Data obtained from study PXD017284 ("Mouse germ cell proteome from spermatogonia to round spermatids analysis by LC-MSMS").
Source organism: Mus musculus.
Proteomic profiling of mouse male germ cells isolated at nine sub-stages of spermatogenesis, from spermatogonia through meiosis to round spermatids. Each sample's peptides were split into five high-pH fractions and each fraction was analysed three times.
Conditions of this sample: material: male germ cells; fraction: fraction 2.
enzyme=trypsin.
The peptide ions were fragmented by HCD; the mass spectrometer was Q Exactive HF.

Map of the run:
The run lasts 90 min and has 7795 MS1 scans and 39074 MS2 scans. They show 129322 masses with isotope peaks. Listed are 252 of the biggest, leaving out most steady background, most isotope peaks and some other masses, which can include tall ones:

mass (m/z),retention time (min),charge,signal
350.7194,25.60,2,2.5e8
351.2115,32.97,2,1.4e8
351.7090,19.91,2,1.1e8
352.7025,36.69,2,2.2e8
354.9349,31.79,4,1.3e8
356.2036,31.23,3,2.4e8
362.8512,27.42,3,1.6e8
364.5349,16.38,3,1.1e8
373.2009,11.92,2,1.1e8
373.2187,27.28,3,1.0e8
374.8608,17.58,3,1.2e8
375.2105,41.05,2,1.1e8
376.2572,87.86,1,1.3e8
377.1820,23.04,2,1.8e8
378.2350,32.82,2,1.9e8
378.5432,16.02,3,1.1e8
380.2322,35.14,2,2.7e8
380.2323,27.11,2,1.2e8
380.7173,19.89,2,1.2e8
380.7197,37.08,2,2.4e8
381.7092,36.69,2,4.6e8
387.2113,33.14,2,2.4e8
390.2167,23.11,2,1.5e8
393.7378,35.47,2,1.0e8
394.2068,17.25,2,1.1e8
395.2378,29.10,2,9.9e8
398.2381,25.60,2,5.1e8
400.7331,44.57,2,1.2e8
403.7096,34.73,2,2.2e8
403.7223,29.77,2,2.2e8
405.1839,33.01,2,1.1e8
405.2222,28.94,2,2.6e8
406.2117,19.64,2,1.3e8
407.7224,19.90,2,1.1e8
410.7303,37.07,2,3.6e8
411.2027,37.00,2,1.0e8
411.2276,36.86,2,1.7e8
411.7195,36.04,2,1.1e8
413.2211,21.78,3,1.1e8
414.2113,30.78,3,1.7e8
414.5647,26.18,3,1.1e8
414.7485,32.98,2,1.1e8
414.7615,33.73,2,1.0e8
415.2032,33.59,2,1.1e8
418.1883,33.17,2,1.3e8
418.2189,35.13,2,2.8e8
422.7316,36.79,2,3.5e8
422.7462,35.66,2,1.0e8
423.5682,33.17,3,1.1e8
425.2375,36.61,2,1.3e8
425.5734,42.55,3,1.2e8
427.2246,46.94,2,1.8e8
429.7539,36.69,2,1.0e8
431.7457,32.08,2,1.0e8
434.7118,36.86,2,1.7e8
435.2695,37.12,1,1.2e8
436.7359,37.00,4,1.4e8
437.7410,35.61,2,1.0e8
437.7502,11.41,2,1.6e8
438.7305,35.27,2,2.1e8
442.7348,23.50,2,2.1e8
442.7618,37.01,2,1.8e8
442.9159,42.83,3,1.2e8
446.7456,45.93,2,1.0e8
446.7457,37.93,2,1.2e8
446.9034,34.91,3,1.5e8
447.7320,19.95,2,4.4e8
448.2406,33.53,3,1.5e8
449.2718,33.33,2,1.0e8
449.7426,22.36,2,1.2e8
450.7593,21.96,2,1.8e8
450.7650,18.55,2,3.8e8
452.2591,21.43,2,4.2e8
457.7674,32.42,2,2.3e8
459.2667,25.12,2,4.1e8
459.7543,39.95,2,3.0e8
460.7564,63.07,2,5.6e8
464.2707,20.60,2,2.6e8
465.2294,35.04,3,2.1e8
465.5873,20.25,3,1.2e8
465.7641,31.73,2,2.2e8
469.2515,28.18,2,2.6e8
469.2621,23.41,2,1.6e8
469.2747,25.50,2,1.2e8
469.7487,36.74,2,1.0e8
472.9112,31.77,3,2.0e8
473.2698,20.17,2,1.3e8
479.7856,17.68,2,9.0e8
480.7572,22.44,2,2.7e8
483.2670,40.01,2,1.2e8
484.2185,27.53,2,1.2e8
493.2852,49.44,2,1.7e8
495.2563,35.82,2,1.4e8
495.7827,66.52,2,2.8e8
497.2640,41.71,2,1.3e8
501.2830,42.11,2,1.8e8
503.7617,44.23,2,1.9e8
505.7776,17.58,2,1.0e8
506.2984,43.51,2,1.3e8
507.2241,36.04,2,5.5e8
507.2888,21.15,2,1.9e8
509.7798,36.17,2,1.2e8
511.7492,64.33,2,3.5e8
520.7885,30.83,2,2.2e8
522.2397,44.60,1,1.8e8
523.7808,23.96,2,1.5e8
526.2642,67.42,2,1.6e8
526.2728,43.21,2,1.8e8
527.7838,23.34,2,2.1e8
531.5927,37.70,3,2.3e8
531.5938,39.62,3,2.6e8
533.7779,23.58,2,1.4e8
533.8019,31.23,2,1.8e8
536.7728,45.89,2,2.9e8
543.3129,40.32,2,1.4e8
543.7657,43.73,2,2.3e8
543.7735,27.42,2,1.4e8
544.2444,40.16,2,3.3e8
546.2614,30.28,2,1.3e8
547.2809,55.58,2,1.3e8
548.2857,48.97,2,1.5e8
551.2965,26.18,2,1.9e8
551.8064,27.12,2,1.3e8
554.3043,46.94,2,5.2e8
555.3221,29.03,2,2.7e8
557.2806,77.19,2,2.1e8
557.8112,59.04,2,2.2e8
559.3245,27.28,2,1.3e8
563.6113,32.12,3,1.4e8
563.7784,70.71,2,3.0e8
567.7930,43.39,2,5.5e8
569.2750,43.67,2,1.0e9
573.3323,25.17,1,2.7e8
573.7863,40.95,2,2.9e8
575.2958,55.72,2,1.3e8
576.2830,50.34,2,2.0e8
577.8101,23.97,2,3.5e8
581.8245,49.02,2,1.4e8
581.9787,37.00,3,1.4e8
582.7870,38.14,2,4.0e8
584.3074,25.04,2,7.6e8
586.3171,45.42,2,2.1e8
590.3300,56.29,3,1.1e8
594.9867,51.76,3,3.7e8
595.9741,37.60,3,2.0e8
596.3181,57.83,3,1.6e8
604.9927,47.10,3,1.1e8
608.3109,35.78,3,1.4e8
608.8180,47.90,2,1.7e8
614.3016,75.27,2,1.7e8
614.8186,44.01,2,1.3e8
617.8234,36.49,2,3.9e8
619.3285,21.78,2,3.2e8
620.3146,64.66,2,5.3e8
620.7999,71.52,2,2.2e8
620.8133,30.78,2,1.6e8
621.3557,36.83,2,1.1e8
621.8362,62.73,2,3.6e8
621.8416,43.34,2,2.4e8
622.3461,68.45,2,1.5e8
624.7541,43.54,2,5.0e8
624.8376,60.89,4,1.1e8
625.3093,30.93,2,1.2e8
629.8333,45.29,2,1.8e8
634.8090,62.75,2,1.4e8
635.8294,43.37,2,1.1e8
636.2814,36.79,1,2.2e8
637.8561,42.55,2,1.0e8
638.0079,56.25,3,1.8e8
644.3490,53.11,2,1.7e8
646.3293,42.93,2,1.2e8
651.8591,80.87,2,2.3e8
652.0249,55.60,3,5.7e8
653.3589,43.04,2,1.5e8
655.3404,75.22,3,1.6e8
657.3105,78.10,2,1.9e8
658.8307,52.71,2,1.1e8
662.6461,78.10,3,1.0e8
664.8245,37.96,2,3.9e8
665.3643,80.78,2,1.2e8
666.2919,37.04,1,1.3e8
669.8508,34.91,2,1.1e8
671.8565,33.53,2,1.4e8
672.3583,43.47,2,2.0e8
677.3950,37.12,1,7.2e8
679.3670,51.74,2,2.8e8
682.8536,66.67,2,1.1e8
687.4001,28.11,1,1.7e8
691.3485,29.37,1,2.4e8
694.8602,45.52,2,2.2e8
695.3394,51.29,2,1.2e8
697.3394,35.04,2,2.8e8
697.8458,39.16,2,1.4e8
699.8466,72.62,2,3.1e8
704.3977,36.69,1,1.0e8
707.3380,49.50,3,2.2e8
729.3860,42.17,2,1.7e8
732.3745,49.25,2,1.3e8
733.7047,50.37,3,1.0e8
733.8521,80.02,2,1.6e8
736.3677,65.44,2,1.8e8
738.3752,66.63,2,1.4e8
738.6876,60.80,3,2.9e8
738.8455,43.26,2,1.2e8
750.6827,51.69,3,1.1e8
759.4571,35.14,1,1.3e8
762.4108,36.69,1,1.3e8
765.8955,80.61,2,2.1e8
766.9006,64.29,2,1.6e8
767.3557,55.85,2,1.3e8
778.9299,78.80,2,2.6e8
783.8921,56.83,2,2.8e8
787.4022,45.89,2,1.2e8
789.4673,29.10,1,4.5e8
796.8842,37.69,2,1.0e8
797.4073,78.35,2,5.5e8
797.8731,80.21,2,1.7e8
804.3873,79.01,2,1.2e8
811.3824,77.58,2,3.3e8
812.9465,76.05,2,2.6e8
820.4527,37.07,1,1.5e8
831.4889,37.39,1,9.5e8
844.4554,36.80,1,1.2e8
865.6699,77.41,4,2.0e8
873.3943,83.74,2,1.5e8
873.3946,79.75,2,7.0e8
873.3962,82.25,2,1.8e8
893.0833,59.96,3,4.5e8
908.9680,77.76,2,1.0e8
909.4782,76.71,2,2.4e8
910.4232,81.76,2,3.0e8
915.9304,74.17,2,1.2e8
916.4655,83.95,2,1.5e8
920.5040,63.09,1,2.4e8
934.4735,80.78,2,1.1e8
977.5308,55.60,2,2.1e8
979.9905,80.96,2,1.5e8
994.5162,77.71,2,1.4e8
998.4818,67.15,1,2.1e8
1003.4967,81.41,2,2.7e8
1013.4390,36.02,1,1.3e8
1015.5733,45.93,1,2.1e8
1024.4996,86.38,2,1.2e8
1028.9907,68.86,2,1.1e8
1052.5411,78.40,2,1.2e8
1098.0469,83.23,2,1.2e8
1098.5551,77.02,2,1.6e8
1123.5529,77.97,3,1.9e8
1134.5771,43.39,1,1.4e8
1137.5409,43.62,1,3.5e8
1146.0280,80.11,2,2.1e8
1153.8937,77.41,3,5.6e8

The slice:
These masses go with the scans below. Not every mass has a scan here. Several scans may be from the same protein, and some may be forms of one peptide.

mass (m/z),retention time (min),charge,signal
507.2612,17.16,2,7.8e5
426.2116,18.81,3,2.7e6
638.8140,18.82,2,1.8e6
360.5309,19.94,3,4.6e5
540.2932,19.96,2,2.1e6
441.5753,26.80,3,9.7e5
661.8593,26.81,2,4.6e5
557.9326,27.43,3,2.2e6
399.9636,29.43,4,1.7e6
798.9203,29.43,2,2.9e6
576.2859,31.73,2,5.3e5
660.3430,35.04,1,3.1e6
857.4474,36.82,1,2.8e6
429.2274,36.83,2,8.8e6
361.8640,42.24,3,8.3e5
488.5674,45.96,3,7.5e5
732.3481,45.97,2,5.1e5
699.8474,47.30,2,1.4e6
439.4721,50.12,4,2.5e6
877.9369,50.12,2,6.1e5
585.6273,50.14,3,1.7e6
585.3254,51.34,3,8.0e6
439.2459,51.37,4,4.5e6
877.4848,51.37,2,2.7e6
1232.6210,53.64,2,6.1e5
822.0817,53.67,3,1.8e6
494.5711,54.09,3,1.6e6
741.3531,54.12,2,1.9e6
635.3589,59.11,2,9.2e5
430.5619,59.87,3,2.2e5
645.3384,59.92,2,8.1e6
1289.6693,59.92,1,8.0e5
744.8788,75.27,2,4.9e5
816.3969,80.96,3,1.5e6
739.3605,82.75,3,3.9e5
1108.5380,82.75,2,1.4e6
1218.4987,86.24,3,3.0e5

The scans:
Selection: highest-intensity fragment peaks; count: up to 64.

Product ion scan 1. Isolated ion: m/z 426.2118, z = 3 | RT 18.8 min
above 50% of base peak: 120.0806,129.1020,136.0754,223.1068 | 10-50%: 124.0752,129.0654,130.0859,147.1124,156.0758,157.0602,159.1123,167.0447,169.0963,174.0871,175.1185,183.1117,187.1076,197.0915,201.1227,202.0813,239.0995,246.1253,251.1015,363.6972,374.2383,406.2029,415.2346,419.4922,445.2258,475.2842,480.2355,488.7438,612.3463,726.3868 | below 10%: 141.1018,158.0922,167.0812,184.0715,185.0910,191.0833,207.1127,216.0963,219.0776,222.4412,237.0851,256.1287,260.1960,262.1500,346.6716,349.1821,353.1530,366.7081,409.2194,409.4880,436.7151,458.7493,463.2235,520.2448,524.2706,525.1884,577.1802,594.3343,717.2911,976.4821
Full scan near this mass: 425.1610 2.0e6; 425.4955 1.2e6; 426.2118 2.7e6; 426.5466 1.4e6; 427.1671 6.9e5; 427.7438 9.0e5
Peptide candidates:
1. NSVSYNHTNIK: 0.99
Protein: BCLAF1 and THRAP3 family member 3 (Bclaf3, A2AG58)
Labelled peaks:
ion	m/z
y1	147.11
y2	260.20
y3	374.24
y4	475.28
y5	612.35
y6	726.39
y6 2+	363.70
y7 2+	445.23
y8	976.48
y8 2+	488.74
b2	202.08
y1-H2O	129.10
y1-NH3	130.09
y5-H2O	594.33
y7-NH3 2+	436.72
y8-NH3 2+	480.24
b2-H2O	184.07
a2	174.09
internal-NHT	353.15
Y immonium	136.08

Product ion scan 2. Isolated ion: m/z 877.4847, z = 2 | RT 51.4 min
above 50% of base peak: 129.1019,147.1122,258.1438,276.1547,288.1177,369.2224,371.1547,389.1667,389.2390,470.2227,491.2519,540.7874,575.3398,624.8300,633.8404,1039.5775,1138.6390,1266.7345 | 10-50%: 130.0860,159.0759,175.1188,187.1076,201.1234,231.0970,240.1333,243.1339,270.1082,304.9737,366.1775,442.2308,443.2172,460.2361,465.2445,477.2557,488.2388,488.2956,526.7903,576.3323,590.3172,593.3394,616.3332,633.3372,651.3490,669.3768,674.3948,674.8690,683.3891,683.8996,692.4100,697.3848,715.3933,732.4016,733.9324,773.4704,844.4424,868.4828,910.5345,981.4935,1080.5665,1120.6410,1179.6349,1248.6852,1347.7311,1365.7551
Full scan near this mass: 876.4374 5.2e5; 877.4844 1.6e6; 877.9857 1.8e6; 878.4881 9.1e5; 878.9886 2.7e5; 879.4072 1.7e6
Peptide candidates:
1. TGETVKVEHVVSVLEK: 0.99
Protein: UDP-glucose:glycoprotein glucosyltransferase 1 (Uggt1, Q6P5E4)
Labelled peaks:
ion	m/z
y1	147.11
y2	276.15
y3	389.24
y5	575.34
y7	773.47
y8	910.53
y9	1039.58
y10	1138.64
y11	1266.73
y13 2+	733.93
b2	159.08
b3	288.12
b4	389.17
b5	488.24
b6	616.33
b7	715.39
b8	844.44
b9	981.49
b9 2+	491.25
b10	1080.57
b10 2+	540.79
b11	1179.63
b11 2+	590.32
b12 2+	633.84
b13	1365.76
y1-H2O	129.10
y1-NH3	130.09
y2-H2O	258.14
y10-H2O	1120.64
b3-H2O	270.11
b4-H2O	371.15
b5-H2O	470.22
b7-H2O	697.38
b12-H2O 2+	624.83
b13-H2O	1347.73
b13-NH3 2+	674.87
a5	460.24
prec-H2O 2+	868.48
internal-VS	187.11
internal-TV	201.12
internal-ET	231.10
internal-LE	243.13
internal-VEH	366.18
internal-VEHV	465.24

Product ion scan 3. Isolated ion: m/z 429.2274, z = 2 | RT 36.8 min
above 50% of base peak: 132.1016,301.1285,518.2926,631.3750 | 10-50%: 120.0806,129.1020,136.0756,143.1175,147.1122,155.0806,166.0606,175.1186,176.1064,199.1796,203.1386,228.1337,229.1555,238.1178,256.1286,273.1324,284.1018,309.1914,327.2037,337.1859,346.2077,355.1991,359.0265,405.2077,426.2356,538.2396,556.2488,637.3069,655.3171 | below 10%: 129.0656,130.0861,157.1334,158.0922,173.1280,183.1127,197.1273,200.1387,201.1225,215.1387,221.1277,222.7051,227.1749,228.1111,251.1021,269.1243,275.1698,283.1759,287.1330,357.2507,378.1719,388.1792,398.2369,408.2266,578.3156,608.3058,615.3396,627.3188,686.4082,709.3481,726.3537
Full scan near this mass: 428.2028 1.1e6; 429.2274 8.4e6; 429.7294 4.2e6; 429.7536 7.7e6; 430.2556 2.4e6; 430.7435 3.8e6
Peptide candidates:
1. YHPGTVAL: 0.95
Protein: a variant or close relative of Histone H3.2 (H3c2, P84228)
Labelled peaks:
ion	m/z
y1	132.10
y2	203.14
b2	301.13
b5	556.25
b6	655.32
b7	726.35
b5-H2O	538.24
b6-H2O	637.31
a2	273.13
a6	627.32
internal-PGT-H2O	238.12
internal-PGT	256.13
internal-PGTV	355.20
internal-PGTVA	426.24
Y immonium	136.08

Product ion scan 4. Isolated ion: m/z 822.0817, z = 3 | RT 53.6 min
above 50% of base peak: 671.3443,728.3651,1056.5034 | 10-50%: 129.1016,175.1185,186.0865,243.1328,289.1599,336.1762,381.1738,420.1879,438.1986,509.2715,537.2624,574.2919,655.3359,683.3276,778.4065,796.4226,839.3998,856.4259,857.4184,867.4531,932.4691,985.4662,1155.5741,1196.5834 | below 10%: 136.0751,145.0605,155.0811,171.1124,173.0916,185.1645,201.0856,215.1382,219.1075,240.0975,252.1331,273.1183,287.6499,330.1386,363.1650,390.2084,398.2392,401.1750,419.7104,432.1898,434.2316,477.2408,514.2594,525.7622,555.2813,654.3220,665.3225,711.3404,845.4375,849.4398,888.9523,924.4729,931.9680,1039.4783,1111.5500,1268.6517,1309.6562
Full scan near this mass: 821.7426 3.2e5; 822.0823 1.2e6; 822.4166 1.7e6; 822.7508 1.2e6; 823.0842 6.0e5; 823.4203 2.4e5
Peptide candidates:
1. EPATGVQLAGSGQLVAEQGPPSTGGR: 0.99
Protein: Scm polycomb group protein like 2 (Scml2, A0A571BDL9)
Labelled peaks:
ion	m/z
y1	175.12
y3	289.16
y4	390.21
y5	477.24
y6	574.29
y6 2+	287.65
y7	671.34
y7 2+	336.18
y8	728.37
y9	856.43
y10	985.47
y11	1056.50
y12	1155.57
y13	1268.65
b6	555.28
b7	683.33
b8	796.42
b9	867.45
b10	924.47
b13	1196.58
b14	1309.66
y7-NH3	654.32
y8-NH3	711.34
y9-NH3	839.40
y9-H2O 2+	419.71
y11-NH3	1039.48
b4-H2O	381.17
b5-H2O	438.20
b6-H2O	537.26
b7-H2O	665.32
b8-H2O	778.41
b9-H2O	849.44
a7	655.34
internal-GS	145.06
internal-GP	155.08
internal-VA	171.11
internal-AT	173.09
internal-GQ	186.09
internal-AE	201.09
internal-GPP	252.13
internal-SGQ	273.12
internal-GSGQ	330.14
internal-GVQL	398.24

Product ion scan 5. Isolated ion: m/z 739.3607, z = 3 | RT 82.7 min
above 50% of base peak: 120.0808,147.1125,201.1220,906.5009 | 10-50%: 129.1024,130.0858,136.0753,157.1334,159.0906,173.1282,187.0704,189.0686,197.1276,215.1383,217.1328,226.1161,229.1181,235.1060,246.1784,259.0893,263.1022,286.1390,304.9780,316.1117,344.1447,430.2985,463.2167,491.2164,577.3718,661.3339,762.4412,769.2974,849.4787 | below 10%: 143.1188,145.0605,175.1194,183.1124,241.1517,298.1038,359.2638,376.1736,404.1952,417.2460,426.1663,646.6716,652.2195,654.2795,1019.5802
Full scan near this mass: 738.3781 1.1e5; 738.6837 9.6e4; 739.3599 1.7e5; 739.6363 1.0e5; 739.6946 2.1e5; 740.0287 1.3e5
Peptide candidates:
1. VEDFYDIGEELGSGQFAIVK: 0.99
Protein: Death-associated protein kinase 2 (Dapk2, Q8VDF3)
Labelled peaks:
ion	m/z
y1	147.11
y2	246.18
y3	359.26
y4	430.30
y5	577.37
y7	762.44
y8	849.48
y9	906.50
y10	1019.58
b2	229.12
b3	344.14
b4	491.22
b5	654.28
b6	769.30
y1-H2O	129.10
y1-NH3	130.09
a2	201.12
a4	463.22
internal-GS	145.06
internal-GE	187.07
internal-DF-CO	235.11
internal-EE	259.09
internal-DF	263.10
internal-DIG	286.14
internal-GEE-H2O	298.10
internal-GEE	316.11
internal-DFY	426.17
F immonium	120.08
Y immonium	136.08

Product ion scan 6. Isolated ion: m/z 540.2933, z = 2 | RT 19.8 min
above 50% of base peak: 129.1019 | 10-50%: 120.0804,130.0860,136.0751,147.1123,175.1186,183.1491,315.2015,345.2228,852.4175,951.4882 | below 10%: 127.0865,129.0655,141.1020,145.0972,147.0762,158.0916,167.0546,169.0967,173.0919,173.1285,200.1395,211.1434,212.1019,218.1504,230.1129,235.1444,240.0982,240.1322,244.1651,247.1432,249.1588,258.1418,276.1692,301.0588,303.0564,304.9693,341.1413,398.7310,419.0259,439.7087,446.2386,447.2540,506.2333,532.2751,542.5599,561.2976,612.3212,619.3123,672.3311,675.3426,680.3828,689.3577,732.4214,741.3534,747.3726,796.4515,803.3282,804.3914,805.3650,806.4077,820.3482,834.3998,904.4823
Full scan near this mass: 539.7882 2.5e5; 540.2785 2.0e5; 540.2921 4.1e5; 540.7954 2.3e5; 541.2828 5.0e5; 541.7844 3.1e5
Peptide candidates:
1. KVYQTDGLR: 0.99
Protein: Solute carrier family 25 member 36 (Slc25a36, Q922G0)
Labelled peaks:
ion	m/z
y1	175.12
y3	345.22
y5	561.30
y6	689.36
y7	852.42
y8	951.49
y1-NH3	158.09
y6-NH3	672.33
b2-NH3	211.14
Y immonium	136.08

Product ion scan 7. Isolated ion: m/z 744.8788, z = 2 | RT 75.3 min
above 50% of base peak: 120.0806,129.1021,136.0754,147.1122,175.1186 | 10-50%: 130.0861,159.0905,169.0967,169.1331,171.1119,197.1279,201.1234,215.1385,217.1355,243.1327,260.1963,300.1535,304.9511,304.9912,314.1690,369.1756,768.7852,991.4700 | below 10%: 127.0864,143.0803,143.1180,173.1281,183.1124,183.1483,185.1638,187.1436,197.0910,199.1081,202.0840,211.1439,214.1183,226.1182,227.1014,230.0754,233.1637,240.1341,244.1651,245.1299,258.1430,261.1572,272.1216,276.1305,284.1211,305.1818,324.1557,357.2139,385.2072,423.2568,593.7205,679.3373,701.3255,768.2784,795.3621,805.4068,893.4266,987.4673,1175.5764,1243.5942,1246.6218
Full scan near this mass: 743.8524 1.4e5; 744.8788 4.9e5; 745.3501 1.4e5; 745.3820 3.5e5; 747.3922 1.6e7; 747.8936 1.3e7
Peptide candidates:
1. IEAALWEEIEASK: 0.99
Protein: Large ribosomal subunit protein bL19m (Mrpl19, Q9D338)
Labelled peaks:
ion	m/z
y1	147.11
y3	305.18
y8	991.47
y10	1175.58
y11	1246.62
b2	243.13
b3	314.17
b4	385.21
y1-H2O	129.10
y1-NH3	130.09
y12-H2O 2+	679.34
a2	215.14
a4	357.21
internal-EAA	272.12
W immonium	159.09

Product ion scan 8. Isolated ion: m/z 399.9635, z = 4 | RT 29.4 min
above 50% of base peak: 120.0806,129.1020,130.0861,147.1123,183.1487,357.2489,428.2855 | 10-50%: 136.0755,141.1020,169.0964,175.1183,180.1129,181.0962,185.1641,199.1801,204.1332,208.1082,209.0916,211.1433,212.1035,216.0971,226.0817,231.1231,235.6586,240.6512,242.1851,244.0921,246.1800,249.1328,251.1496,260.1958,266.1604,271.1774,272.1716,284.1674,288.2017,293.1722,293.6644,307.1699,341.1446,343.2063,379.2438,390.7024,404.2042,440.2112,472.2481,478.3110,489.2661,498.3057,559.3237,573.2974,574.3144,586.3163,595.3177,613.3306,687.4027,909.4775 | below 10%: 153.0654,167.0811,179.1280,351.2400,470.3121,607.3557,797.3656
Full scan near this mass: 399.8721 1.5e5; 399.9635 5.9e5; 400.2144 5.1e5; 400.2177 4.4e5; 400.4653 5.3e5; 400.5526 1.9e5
Peptide candidates:
1. KHLVESTNEMAPLK: 0.99
Protein: UDP-glucose:glycoprotein glucosyltransferase 1 (Uggt1, Q6P5E4)
Labelled peaks:
ion	m/z
y1	147.11
y2	260.20
y3	357.25
y3 2+	179.13
y4	428.29
y5	559.32
b2	266.16
b3	379.24
b4	478.31
b5	607.36
b8	909.48
y1-H2O	129.10
y1-NH3	130.09
y2-H2O	242.19
b2-NH3	249.13

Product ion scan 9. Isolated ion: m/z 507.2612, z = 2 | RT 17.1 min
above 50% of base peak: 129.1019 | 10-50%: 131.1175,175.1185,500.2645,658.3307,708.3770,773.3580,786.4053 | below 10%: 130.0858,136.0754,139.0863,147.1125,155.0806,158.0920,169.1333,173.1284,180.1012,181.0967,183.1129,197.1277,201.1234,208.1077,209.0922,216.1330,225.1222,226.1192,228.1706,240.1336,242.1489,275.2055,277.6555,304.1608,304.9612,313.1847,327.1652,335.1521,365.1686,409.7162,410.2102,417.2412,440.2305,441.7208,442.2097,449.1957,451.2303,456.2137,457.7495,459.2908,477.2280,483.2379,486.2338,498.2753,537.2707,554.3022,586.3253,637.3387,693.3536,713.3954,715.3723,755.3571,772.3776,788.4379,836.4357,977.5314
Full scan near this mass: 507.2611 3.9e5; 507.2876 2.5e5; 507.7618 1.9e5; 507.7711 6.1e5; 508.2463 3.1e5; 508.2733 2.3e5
Peptide candidates:
1. LQAM[Oxidation]HLER: 0.99
Protein: RNA cytosine C(5)-methyltransferase NSUN2 (Nsun2, Q1HFZ0)
Labelled peaks:
ion	m/z
y1	175.12
y2	304.16
y3	417.24
y4	554.30
y4 2+	277.66
y6	772.38
b2	242.15
b3	313.18
y1-NH3	158.09
y4-NH3	537.27
y5-CH4SO	637.34
y6-CH4SO	708.38
y7-CH4SO	836.44
b2-NH3	225.12
b4-H2O	442.21

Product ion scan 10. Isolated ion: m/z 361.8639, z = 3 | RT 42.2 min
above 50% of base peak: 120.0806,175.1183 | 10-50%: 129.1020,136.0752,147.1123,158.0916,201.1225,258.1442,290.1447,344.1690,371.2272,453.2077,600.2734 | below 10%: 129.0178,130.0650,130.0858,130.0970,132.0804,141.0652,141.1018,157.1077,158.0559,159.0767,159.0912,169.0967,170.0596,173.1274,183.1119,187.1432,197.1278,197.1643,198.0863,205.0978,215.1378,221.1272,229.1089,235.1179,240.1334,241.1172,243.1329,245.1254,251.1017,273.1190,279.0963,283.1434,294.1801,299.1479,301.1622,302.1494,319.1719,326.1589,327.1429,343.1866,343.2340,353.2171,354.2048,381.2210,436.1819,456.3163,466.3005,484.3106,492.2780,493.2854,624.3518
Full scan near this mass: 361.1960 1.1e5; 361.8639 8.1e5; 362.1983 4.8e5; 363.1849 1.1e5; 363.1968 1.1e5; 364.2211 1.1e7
Peptide candidates:
1. KEILFYDR: 0.99
Protein: RNA cytosine C(5)-methyltransferase NSUN2 (Nsun2, Q1HFZ0)
Labelled peaks:
ion	m/z
y1	175.12
y2	290.14
y3	453.21
y4	600.27
b2	258.14
b3	371.23
b4	484.31
y1-H2O	157.11
y1-NH3	158.09
y2-NH3	273.12
y3-NH3	436.18
b2-H2O	240.13
b2-NH3	241.12
b3-H2O	353.22
b3-NH3	354.20
b4-H2O	466.30
a3	343.23
a4	456.32
internal-EI-CO	215.14
internal-EI	243.13
internal-YD-CO	251.10
internal-YD	279.10
F immonium	120.08
Y immonium	136.08

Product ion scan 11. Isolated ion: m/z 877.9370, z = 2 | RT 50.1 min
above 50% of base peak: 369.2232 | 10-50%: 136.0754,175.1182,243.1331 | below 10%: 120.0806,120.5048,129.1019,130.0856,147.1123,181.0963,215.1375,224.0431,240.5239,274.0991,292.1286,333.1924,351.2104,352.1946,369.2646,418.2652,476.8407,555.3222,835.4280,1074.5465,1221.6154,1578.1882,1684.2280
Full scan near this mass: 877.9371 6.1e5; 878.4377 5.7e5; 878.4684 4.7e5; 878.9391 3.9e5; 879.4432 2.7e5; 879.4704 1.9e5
Peptide candidates:
1. IEYQFFEDKHSAIK: 0.90
Protein: UDP-glucose:glycoprotein glucosyltransferase 1 (Uggt1, Q6P5E4)
Labelled peaks:
ion	m/z
y1	147.11
y4	418.27
y5	555.32
y9	1074.55
y10	1221.62
b2	243.13
y1-H2O	129.10
y1-NH3	130.09
a2	215.14
F immonium	120.08
Y immonium	136.08

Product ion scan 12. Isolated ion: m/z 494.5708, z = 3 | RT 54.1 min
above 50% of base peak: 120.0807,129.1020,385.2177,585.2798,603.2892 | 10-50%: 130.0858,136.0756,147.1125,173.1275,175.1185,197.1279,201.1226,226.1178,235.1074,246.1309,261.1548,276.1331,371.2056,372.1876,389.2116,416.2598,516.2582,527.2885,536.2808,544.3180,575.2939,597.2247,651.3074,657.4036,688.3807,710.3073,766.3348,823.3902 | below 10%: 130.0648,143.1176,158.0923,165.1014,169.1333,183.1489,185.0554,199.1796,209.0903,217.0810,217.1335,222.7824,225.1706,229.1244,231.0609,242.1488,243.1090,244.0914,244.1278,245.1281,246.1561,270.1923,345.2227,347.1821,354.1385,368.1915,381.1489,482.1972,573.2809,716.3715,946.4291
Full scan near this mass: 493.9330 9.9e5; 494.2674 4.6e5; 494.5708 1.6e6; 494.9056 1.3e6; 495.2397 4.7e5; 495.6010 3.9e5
Peptide candidates:
1. RIDMSLDDFQNK: 0.99
Protein: BCLAF1 and THRAP3 family member 3 (Bclaf3, A2AG58)
Labelled peaks:
ion	m/z
y1	147.11
y2	261.15
y3	389.21
y4	536.28
y5	651.31
y6	766.33
b2	270.19
b3	385.22
b4	516.26
b5	603.29
b6	716.37
b8	946.43
y1-H2O	129.10
y1-NH3	130.09
y2-NH3	244.13
y3-H2O	371.21
y3-NH3	372.19
b3-NH3	368.19
b5-H2O	585.28
a5	575.29
a6	688.38
internal-SL-CO	173.13
internal-SL	201.12
internal-DD	231.06
internal-QN	243.11
internal-FQ	276.13
F immonium	120.08
Probable second peptide in the scan: TDHQDILLQAVAR, charge 3, m/z 493.93; its peaks: y1 175.12, b2 217.08, y2 246.16, y3 345.22, b3 354.14, y4 416.26, b4 482.20, y5 544.32, b5 597.22, y6 657.40, b6 710.31, b7 823.39

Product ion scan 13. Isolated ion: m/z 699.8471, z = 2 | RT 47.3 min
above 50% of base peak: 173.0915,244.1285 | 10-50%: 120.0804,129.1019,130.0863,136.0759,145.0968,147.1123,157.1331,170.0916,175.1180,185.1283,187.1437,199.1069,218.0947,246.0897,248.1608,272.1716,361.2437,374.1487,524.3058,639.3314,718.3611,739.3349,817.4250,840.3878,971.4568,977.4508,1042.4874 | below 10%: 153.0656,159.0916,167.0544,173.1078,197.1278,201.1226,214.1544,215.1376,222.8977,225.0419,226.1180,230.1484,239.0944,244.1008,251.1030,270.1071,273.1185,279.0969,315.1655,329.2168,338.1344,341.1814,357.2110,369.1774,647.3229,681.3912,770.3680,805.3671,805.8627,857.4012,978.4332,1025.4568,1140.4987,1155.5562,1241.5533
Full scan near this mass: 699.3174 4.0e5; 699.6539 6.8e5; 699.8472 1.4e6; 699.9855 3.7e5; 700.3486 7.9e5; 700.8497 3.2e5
Peptide candidates:
1. TAAIANSMN[Deamidated]YLTK: 0.99
Protein: UDP-glucose:glycoprotein glucosyltransferase 1 (Uggt1, Q6P5E4)
Labelled peaks:
ion	m/z
y1	147.11
y2	248.16
y3	361.24
y4	524.31
y5	639.33
y6	770.37
y7	857.40
y8	971.46
y9	1042.49
y10	1155.56
b2	173.09
b3	244.13
b4	357.21
y1-H2O	129.10
y1-NH3	130.09
y2-H2O	230.15
y7-NH3	840.39
y9-NH3	1025.46
b3-H2O	226.12
a2	145.10
a4	329.22
internal-AI-CO	157.13
internal-AI	185.13
internal-LT-CO	187.14
internal-LT-H2O	197.13
internal-LT	215.14
internal-N[Deamidated]Y-CO	251.10
internal-ANS	273.12
internal-N[Deamidated]Y	279.10
Y immonium	136.08

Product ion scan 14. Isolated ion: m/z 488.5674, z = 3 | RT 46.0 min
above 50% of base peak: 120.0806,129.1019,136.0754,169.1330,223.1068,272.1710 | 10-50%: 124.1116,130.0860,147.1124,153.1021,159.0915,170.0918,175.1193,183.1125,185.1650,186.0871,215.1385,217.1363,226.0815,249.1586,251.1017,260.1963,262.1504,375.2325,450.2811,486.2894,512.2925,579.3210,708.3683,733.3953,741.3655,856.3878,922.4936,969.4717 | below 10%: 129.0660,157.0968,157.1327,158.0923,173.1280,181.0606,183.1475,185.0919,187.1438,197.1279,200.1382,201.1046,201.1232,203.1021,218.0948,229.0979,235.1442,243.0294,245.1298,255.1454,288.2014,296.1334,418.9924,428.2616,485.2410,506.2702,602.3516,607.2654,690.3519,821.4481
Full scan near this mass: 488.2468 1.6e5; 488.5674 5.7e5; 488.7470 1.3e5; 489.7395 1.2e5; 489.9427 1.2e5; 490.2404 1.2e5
Peptide candidates:
1. LMSYLDNDHLSR: 0.99
Protein: Kelch-like protein 15 (Klhl15, A2AAX3)
Labelled peaks:
ion	m/z
y1	175.12
y2	262.15
y3	375.23
y4	512.29
y6	741.37
y7	856.39
y8	969.47
y8 2+	485.24
b2	245.13
y1-NH3	158.09
a2	217.14
Y immonium	136.08
Probable second peptide in the scan: QNAPMTLEEFRK, charge 3, m/z 488.58; its peaks: y1 147.11, y3 450.28, y4 579.32, y5 708.37, y6 821.45, y7 922.49

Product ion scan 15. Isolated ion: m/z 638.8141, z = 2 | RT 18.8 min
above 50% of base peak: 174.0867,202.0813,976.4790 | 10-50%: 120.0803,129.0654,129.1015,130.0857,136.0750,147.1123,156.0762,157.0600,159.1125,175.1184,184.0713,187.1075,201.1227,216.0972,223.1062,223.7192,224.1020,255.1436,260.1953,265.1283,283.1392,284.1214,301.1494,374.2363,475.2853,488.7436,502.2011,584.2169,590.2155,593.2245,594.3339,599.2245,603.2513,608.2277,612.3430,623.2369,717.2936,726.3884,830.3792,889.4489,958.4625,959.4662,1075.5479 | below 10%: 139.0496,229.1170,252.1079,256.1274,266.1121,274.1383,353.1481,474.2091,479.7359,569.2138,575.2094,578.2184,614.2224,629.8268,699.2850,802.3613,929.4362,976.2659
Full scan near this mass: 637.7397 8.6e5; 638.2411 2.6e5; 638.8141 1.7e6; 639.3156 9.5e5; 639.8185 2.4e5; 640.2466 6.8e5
Same neutral mass as scan 1, in a different charge state and at about the same time. Shared peaks include that scan's y1, y2, y3, y4, y5, y6, y8 and y8 2+.
Peptide candidates:
1. NSVSYNHTNIK: 0.99
Protein: BCLAF1 and THRAP3 family member 3 (Bclaf3, A2AG58)
Labelled peaks:
ion	m/z
y1	147.11
y2	260.20
y3	374.24
y4	475.29
y5	612.34
y6	726.39
y7	889.45
y8	976.48
y8 2+	488.74
y9	1075.55
b2	202.08
b3	301.15
y1-H2O	129.10
y1-NH3	130.09
y5-H2O	594.33
y8-H2O	958.46
y8-H2O 2+	479.74
b2-H2O	184.07
b3-H2O	283.14
b3-NH3	284.12
a2	174.09
internal-SV-CO	159.11
internal-SV	187.11
internal-TN	216.10
internal-NH	252.11
internal-SVS-H2O	256.13
internal-SVS	274.14
internal-SYNH	502.20
Y immonium	136.08

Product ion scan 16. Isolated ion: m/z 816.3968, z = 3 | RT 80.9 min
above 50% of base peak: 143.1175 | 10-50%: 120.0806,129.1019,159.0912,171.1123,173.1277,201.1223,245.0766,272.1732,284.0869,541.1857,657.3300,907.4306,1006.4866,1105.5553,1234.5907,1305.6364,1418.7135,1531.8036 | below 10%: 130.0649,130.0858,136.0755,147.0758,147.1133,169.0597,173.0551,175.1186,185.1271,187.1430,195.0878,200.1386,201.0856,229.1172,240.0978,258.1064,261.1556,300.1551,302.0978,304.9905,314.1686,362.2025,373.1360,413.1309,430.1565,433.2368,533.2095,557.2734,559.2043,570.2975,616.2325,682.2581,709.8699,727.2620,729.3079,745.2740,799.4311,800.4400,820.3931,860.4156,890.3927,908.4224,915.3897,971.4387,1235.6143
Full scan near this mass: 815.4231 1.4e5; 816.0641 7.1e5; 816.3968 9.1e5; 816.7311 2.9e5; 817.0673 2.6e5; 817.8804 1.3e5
Peptide candidates:
1. AVEGDEQWILAEVVSYSHATNK as its M+1 isotope: 0.99
Protein: SAGA-associated factor 29 (Sgf29, Q9DA08)
Labelled peaks:
ion	m/z
y1	147.11
y2	261.16
y3	362.20
y4	433.24
y5	570.30
y6	657.33
y7	820.39
y8	907.43
y9	1006.49
y10	1105.56
y11	1234.59
y12	1305.64
y13	1418.71
y13 2+	709.87
y14	1531.80
b2	171.11
b3	300.16
b7	729.31
b8	915.39
y1-H2O	129.10
y1-NH3	130.09
y8-NH3	890.39
a2	143.12
internal-GD	173.06
internal-LA	185.13
internal-AE	201.09
internal-VE-CO	201.12
internal-VE	229.12
internal-EQ-H2O	240.10
internal-DE	245.08
internal-EQ	258.11
internal-EGD-H2O	284.09
internal-EGD	302.10
internal-LAE	314.17
internal-DEQ	373.14
internal-GDEQ	430.16
internal-EQWI	557.27
Y immonium	136.08
W immonium	159.09

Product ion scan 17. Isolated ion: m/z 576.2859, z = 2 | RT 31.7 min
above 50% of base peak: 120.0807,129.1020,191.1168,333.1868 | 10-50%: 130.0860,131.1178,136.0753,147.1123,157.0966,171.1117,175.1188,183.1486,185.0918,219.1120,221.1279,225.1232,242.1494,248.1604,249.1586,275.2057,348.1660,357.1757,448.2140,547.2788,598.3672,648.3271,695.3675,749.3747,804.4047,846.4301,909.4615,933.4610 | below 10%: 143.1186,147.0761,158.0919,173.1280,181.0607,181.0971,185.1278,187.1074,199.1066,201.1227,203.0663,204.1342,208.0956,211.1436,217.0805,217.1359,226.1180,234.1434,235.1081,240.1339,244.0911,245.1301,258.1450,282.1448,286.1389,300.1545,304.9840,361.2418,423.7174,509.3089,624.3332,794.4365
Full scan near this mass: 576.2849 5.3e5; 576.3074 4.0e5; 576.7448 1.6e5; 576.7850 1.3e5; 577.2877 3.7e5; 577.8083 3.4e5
Peptide candidates:
1. AFSPTTVN[Deamidated]TGR: 0.99
Protein: Protein transport protein Sec61 subunit alpha isoform 1 (Sec61a1, P61620)
Labelled peaks:
ion	m/z
y1	175.12
y3	333.19
y4	448.21
y5	547.28
y6	648.33
y7	749.37
y8	846.43
y8 2+	423.72
y9	933.46
b2	219.11
y1-NH3	158.09
a2	191.12
internal-SP-CO	157.10
internal-PT-CO	171.11
internal-TV-CO	173.13
internal-PT-H2O	181.10
internal-SP	185.09
internal-PT	199.11
internal-TV	201.12
internal-N[Deamidated]T	217.08
internal-FS	235.11
internal-PTT-H2O	282.14
internal-SPT	286.14
internal-PTT	300.15
F immonium	120.08

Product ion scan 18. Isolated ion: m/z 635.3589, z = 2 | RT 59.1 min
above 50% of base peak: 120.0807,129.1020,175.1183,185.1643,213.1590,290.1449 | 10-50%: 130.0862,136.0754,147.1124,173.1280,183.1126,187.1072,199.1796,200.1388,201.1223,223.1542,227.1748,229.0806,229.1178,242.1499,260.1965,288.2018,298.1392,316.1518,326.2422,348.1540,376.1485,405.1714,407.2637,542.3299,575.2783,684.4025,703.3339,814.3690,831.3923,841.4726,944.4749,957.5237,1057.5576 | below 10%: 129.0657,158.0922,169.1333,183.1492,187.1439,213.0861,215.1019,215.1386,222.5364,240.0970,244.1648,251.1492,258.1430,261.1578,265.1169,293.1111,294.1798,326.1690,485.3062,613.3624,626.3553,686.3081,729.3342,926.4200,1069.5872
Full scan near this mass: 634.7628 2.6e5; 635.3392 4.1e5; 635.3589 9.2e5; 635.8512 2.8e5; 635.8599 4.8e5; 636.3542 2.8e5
Peptide candidates:
1. VLLLQQGLN[Deamidated]DR: 0.99
Protein: Non-SMC condensin I complex, subunit G (Ncapg, E9PWG6)
Labelled peaks:
ion	m/z
y1	175.12
y2	290.14
y3	405.17
y5	575.28
y6	703.33
y7	831.39
y8	944.47
y9	1057.56
b2	213.16
b3	326.24
y1-NH3	158.09
y6-NH3	686.31
y7-NH3	814.37
a2	185.16
prec-H2O 2+	626.36

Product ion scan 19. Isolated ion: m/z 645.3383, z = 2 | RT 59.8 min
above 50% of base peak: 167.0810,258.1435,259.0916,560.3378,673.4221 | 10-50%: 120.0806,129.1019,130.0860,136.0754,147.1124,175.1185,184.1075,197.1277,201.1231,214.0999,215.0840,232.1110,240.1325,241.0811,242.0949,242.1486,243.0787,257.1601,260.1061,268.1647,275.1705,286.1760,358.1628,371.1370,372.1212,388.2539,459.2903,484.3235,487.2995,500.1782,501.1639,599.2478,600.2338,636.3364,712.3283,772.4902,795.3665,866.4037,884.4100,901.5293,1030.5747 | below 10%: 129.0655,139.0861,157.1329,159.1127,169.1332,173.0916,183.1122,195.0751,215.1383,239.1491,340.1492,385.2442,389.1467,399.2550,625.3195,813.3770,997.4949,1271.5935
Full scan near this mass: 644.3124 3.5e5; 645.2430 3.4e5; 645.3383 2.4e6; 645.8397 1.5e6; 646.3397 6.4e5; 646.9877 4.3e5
Peptide candidates:
1. QMEEVLTALQK: 0.99
Protein: Protein Mis18-alpha (Mis18a, Q9CZJ6)
Labelled peaks:
ion	m/z
y1	147.11
y2	275.17
y3	388.25
y4	459.29
y5	560.34
y6	673.42
y7	772.49
y8	901.53
y9	1030.57
b2	260.11
b3	389.15
y1-H2O	129.10
y1-NH3	130.09
y2-H2O	257.16
y2-NH3	258.14
b2-H2O	242.09
b2-NH3	243.08
b3-H2O	371.14
b3-NH3	372.12
b4-H2O	500.18
b4-NH3	501.16
b5-H2O	599.25
b5-NH3	600.23
b6-H2O	712.33
b7-H2O	813.38
b8-H2O	884.41
b9-H2O	997.49
a2	232.11
prec-H2O 2+	636.34
internal-TA	173.09
internal-LT-H2O	197.13
internal-LT	215.14
internal-EE-H2O	241.08
internal-LQ	242.15
internal-EE	259.09
internal-LTA-H2O	268.16
internal-LTA	286.18
internal-VLTA	385.24

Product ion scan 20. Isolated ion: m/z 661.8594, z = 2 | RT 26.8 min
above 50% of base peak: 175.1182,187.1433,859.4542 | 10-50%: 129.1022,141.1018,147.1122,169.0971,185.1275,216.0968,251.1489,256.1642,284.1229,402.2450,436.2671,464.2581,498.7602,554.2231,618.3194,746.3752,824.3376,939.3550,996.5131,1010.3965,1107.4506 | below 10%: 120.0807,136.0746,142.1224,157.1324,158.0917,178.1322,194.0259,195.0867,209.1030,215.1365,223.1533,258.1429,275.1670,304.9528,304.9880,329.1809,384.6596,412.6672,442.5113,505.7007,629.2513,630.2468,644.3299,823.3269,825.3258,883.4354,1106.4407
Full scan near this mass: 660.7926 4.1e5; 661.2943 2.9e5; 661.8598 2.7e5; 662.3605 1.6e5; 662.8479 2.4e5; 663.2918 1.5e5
Peptide candidates:
1. IAAAHLQTDVQR: 0.99
Protein: Centromere protein O (Cenpo, Q8K015)
Labelled peaks:
ion	m/z
y1	175.12
y3	402.25
y5	618.32
y6	746.38
y7	859.45
y8	996.51
y8 2+	498.76
b2	185.13
b3	256.16
b5	464.26
y1-NH3	158.09
a2	157.13
a5	436.27

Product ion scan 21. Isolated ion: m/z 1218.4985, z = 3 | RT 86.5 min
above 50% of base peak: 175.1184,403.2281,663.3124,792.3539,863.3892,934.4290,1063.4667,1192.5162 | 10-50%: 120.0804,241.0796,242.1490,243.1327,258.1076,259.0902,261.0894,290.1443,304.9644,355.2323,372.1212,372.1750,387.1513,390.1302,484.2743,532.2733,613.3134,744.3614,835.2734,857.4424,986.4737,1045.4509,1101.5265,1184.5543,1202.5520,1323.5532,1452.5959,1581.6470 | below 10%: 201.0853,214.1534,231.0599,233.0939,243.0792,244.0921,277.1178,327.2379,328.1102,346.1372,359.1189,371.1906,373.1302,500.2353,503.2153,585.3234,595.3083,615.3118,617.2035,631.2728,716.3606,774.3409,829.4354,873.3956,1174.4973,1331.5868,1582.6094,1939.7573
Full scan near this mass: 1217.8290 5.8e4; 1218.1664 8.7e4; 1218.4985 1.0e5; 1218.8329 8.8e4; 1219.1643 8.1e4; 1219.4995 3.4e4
Peptide candidates:
1. AGIIEEMLEDTFESM[Oxidation]DDQEEMEEAAEMEIDR as its M+2 isotope: 0.99
Protein: Charged multivesicular body protein 3 (Chmp3, Q9CQ10)
Labelled peaks:
ion	m/z
y1	175.12
y2	290.14
y3	403.23
y4	532.27
y5	663.31
y6	792.35
y7	863.39
y8	934.43
y9	1063.47
y10	1192.52
y11	1323.55
y12	1452.60
y13	1581.65
y16	1939.76
b3	242.15
b4	355.23
b5	484.27
b6	613.31
b7	744.36
b8	857.44
b9	986.47
b10	1101.53
b11	1202.55
y6-H2O	774.34
y9-H2O	1045.45
y10-H2O	1174.50
b6-H2O	595.31
b11-H2O	1184.55
a3	214.15
a4	327.24
a6	585.32
a7	716.36
internal-EA	201.09
internal-DD	231.06
internal-EM-CO	233.09
internal-EE-H2O	241.08
internal-EM-H2O	243.08
internal-IE	243.13
internal-DQ	244.09
internal-QE	258.11
internal-EE	259.09
internal-EM	261.09
internal-FE	277.12
internal-DDQ	359.12
internal-EEM-H2O	372.12
internal-IEE	372.18
internal-QEE	387.15
internal-EEM	390.13
internal-IEEM	503.22
F immonium	120.08

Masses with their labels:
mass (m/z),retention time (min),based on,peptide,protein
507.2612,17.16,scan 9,LQAM[Oxidation]HLER,Nsun2
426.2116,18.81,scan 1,NSVSYNHTNIK,Bclaf3
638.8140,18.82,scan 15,NSVSYNHTNIK,Bclaf3
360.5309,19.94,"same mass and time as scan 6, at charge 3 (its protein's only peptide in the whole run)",KVYQTDGLR,Slc25a36 (rests on one peptide)
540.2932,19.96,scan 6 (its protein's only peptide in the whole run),KVYQTDGLR,Slc25a36 (rests on one peptide)
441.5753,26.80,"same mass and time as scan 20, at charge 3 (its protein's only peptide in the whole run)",IAAAHLQTDVQR,Cenpo (rests on one peptide)
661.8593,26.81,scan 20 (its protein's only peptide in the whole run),IAAAHLQTDVQR,Cenpo (rests on one peptide)
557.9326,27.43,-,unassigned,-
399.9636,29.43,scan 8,KHLVESTNEMAPLK,Uggt1
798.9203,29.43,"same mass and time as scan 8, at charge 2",KHLVESTNEMAPLK,Uggt1
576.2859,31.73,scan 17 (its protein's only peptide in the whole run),AFSPTTVN[Deamidated]TGR,Sec61a1 (rests on one peptide)
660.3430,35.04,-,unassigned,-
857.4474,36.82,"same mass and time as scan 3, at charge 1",YHPGTVAL,a variant or close relative of H3c2
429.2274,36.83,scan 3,YHPGTVAL,a variant or close relative of H3c2
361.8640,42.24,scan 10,KEILFYDR,Nsun2
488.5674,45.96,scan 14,LMSYLDNDHLSR,Klhl15
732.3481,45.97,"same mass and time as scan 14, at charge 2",LMSYLDNDHLSR,Klhl15
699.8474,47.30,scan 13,TAAIANSMN[Deamidated]YLTK,Uggt1
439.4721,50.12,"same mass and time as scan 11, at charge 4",IEYQFFEDKHSAIK,Uggt1
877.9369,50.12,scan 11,IEYQFFEDKHSAIK,Uggt1
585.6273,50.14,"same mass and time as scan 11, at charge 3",IEYQFFEDKHSAIK,Uggt1
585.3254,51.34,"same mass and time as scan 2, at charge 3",TGETVKVEHVVSVLEK,Uggt1
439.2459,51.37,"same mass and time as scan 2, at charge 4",TGETVKVEHVVSVLEK,Uggt1
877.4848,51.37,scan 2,TGETVKVEHVVSVLEK,Uggt1
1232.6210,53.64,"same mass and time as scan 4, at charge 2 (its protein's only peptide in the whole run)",EPATGVQLAGSGQLVAEQGPPSTGGR,Scml2 (rests on one peptide)
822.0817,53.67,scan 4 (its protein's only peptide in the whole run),EPATGVQLAGSGQLVAEQGPPSTGGR,Scml2 (rests on one peptide)
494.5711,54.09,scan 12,RIDMSLDDFQNK,Bclaf3
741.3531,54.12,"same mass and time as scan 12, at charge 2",RIDMSLDDFQNK,Bclaf3
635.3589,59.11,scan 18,VLLLQQGLN[Deamidated]DR,Ncapg
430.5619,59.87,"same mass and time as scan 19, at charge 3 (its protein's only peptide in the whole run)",QMEEVLTALQK,Mis18a (rests on one peptide)
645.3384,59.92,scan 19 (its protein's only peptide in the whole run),QMEEVLTALQK,Mis18a (rests on one peptide)
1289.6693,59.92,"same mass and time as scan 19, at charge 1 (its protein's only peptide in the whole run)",QMEEVLTALQK,Mis18a (rests on one peptide)
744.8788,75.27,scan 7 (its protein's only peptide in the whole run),IEAALWEEIEASK,Mrpl19 (rests on one peptide)
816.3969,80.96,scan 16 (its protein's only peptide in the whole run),AVEGDEQWILAEVVSYSHATNK as its M+1 isotope,Sgf29 (rests on one peptide)
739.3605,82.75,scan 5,VEDFYDIGEELGSGQFAIVK,Dapk2
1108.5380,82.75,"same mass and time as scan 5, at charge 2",VEDFYDIGEELGSGQFAIVK,Dapk2
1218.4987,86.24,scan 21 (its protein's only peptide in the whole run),AGIIEEMLEDTFESM[Oxidation]DDQEEMEEAAEMEIDR as its M+2 isotope,Chmp3 (rests on one peptide)

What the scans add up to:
- Scans 1, 12 and 15: 2 peptides of BCLAF1 and THRAP3 family member 3 (Bclaf3, A2AG58). These scans cover residues 366-376 and 537-548 of its 752 residues.
- Scans 2, 8, 11 and 13: 4 peptides of UDP-glucose:glycoprotein glucosyltransferase 1 (Uggt1, Q6P5E4). These scans cover residues 306-319, 580-595, 732-744 and 964-977 of its 1551 residues.
- Scans 9 and 10: 2 peptides of RNA cytosine C(5)-methyltransferase NSUN2 (Nsun2, Q1HFZ0). These scans cover residues 257-264 and 401-408 of its 757 residues.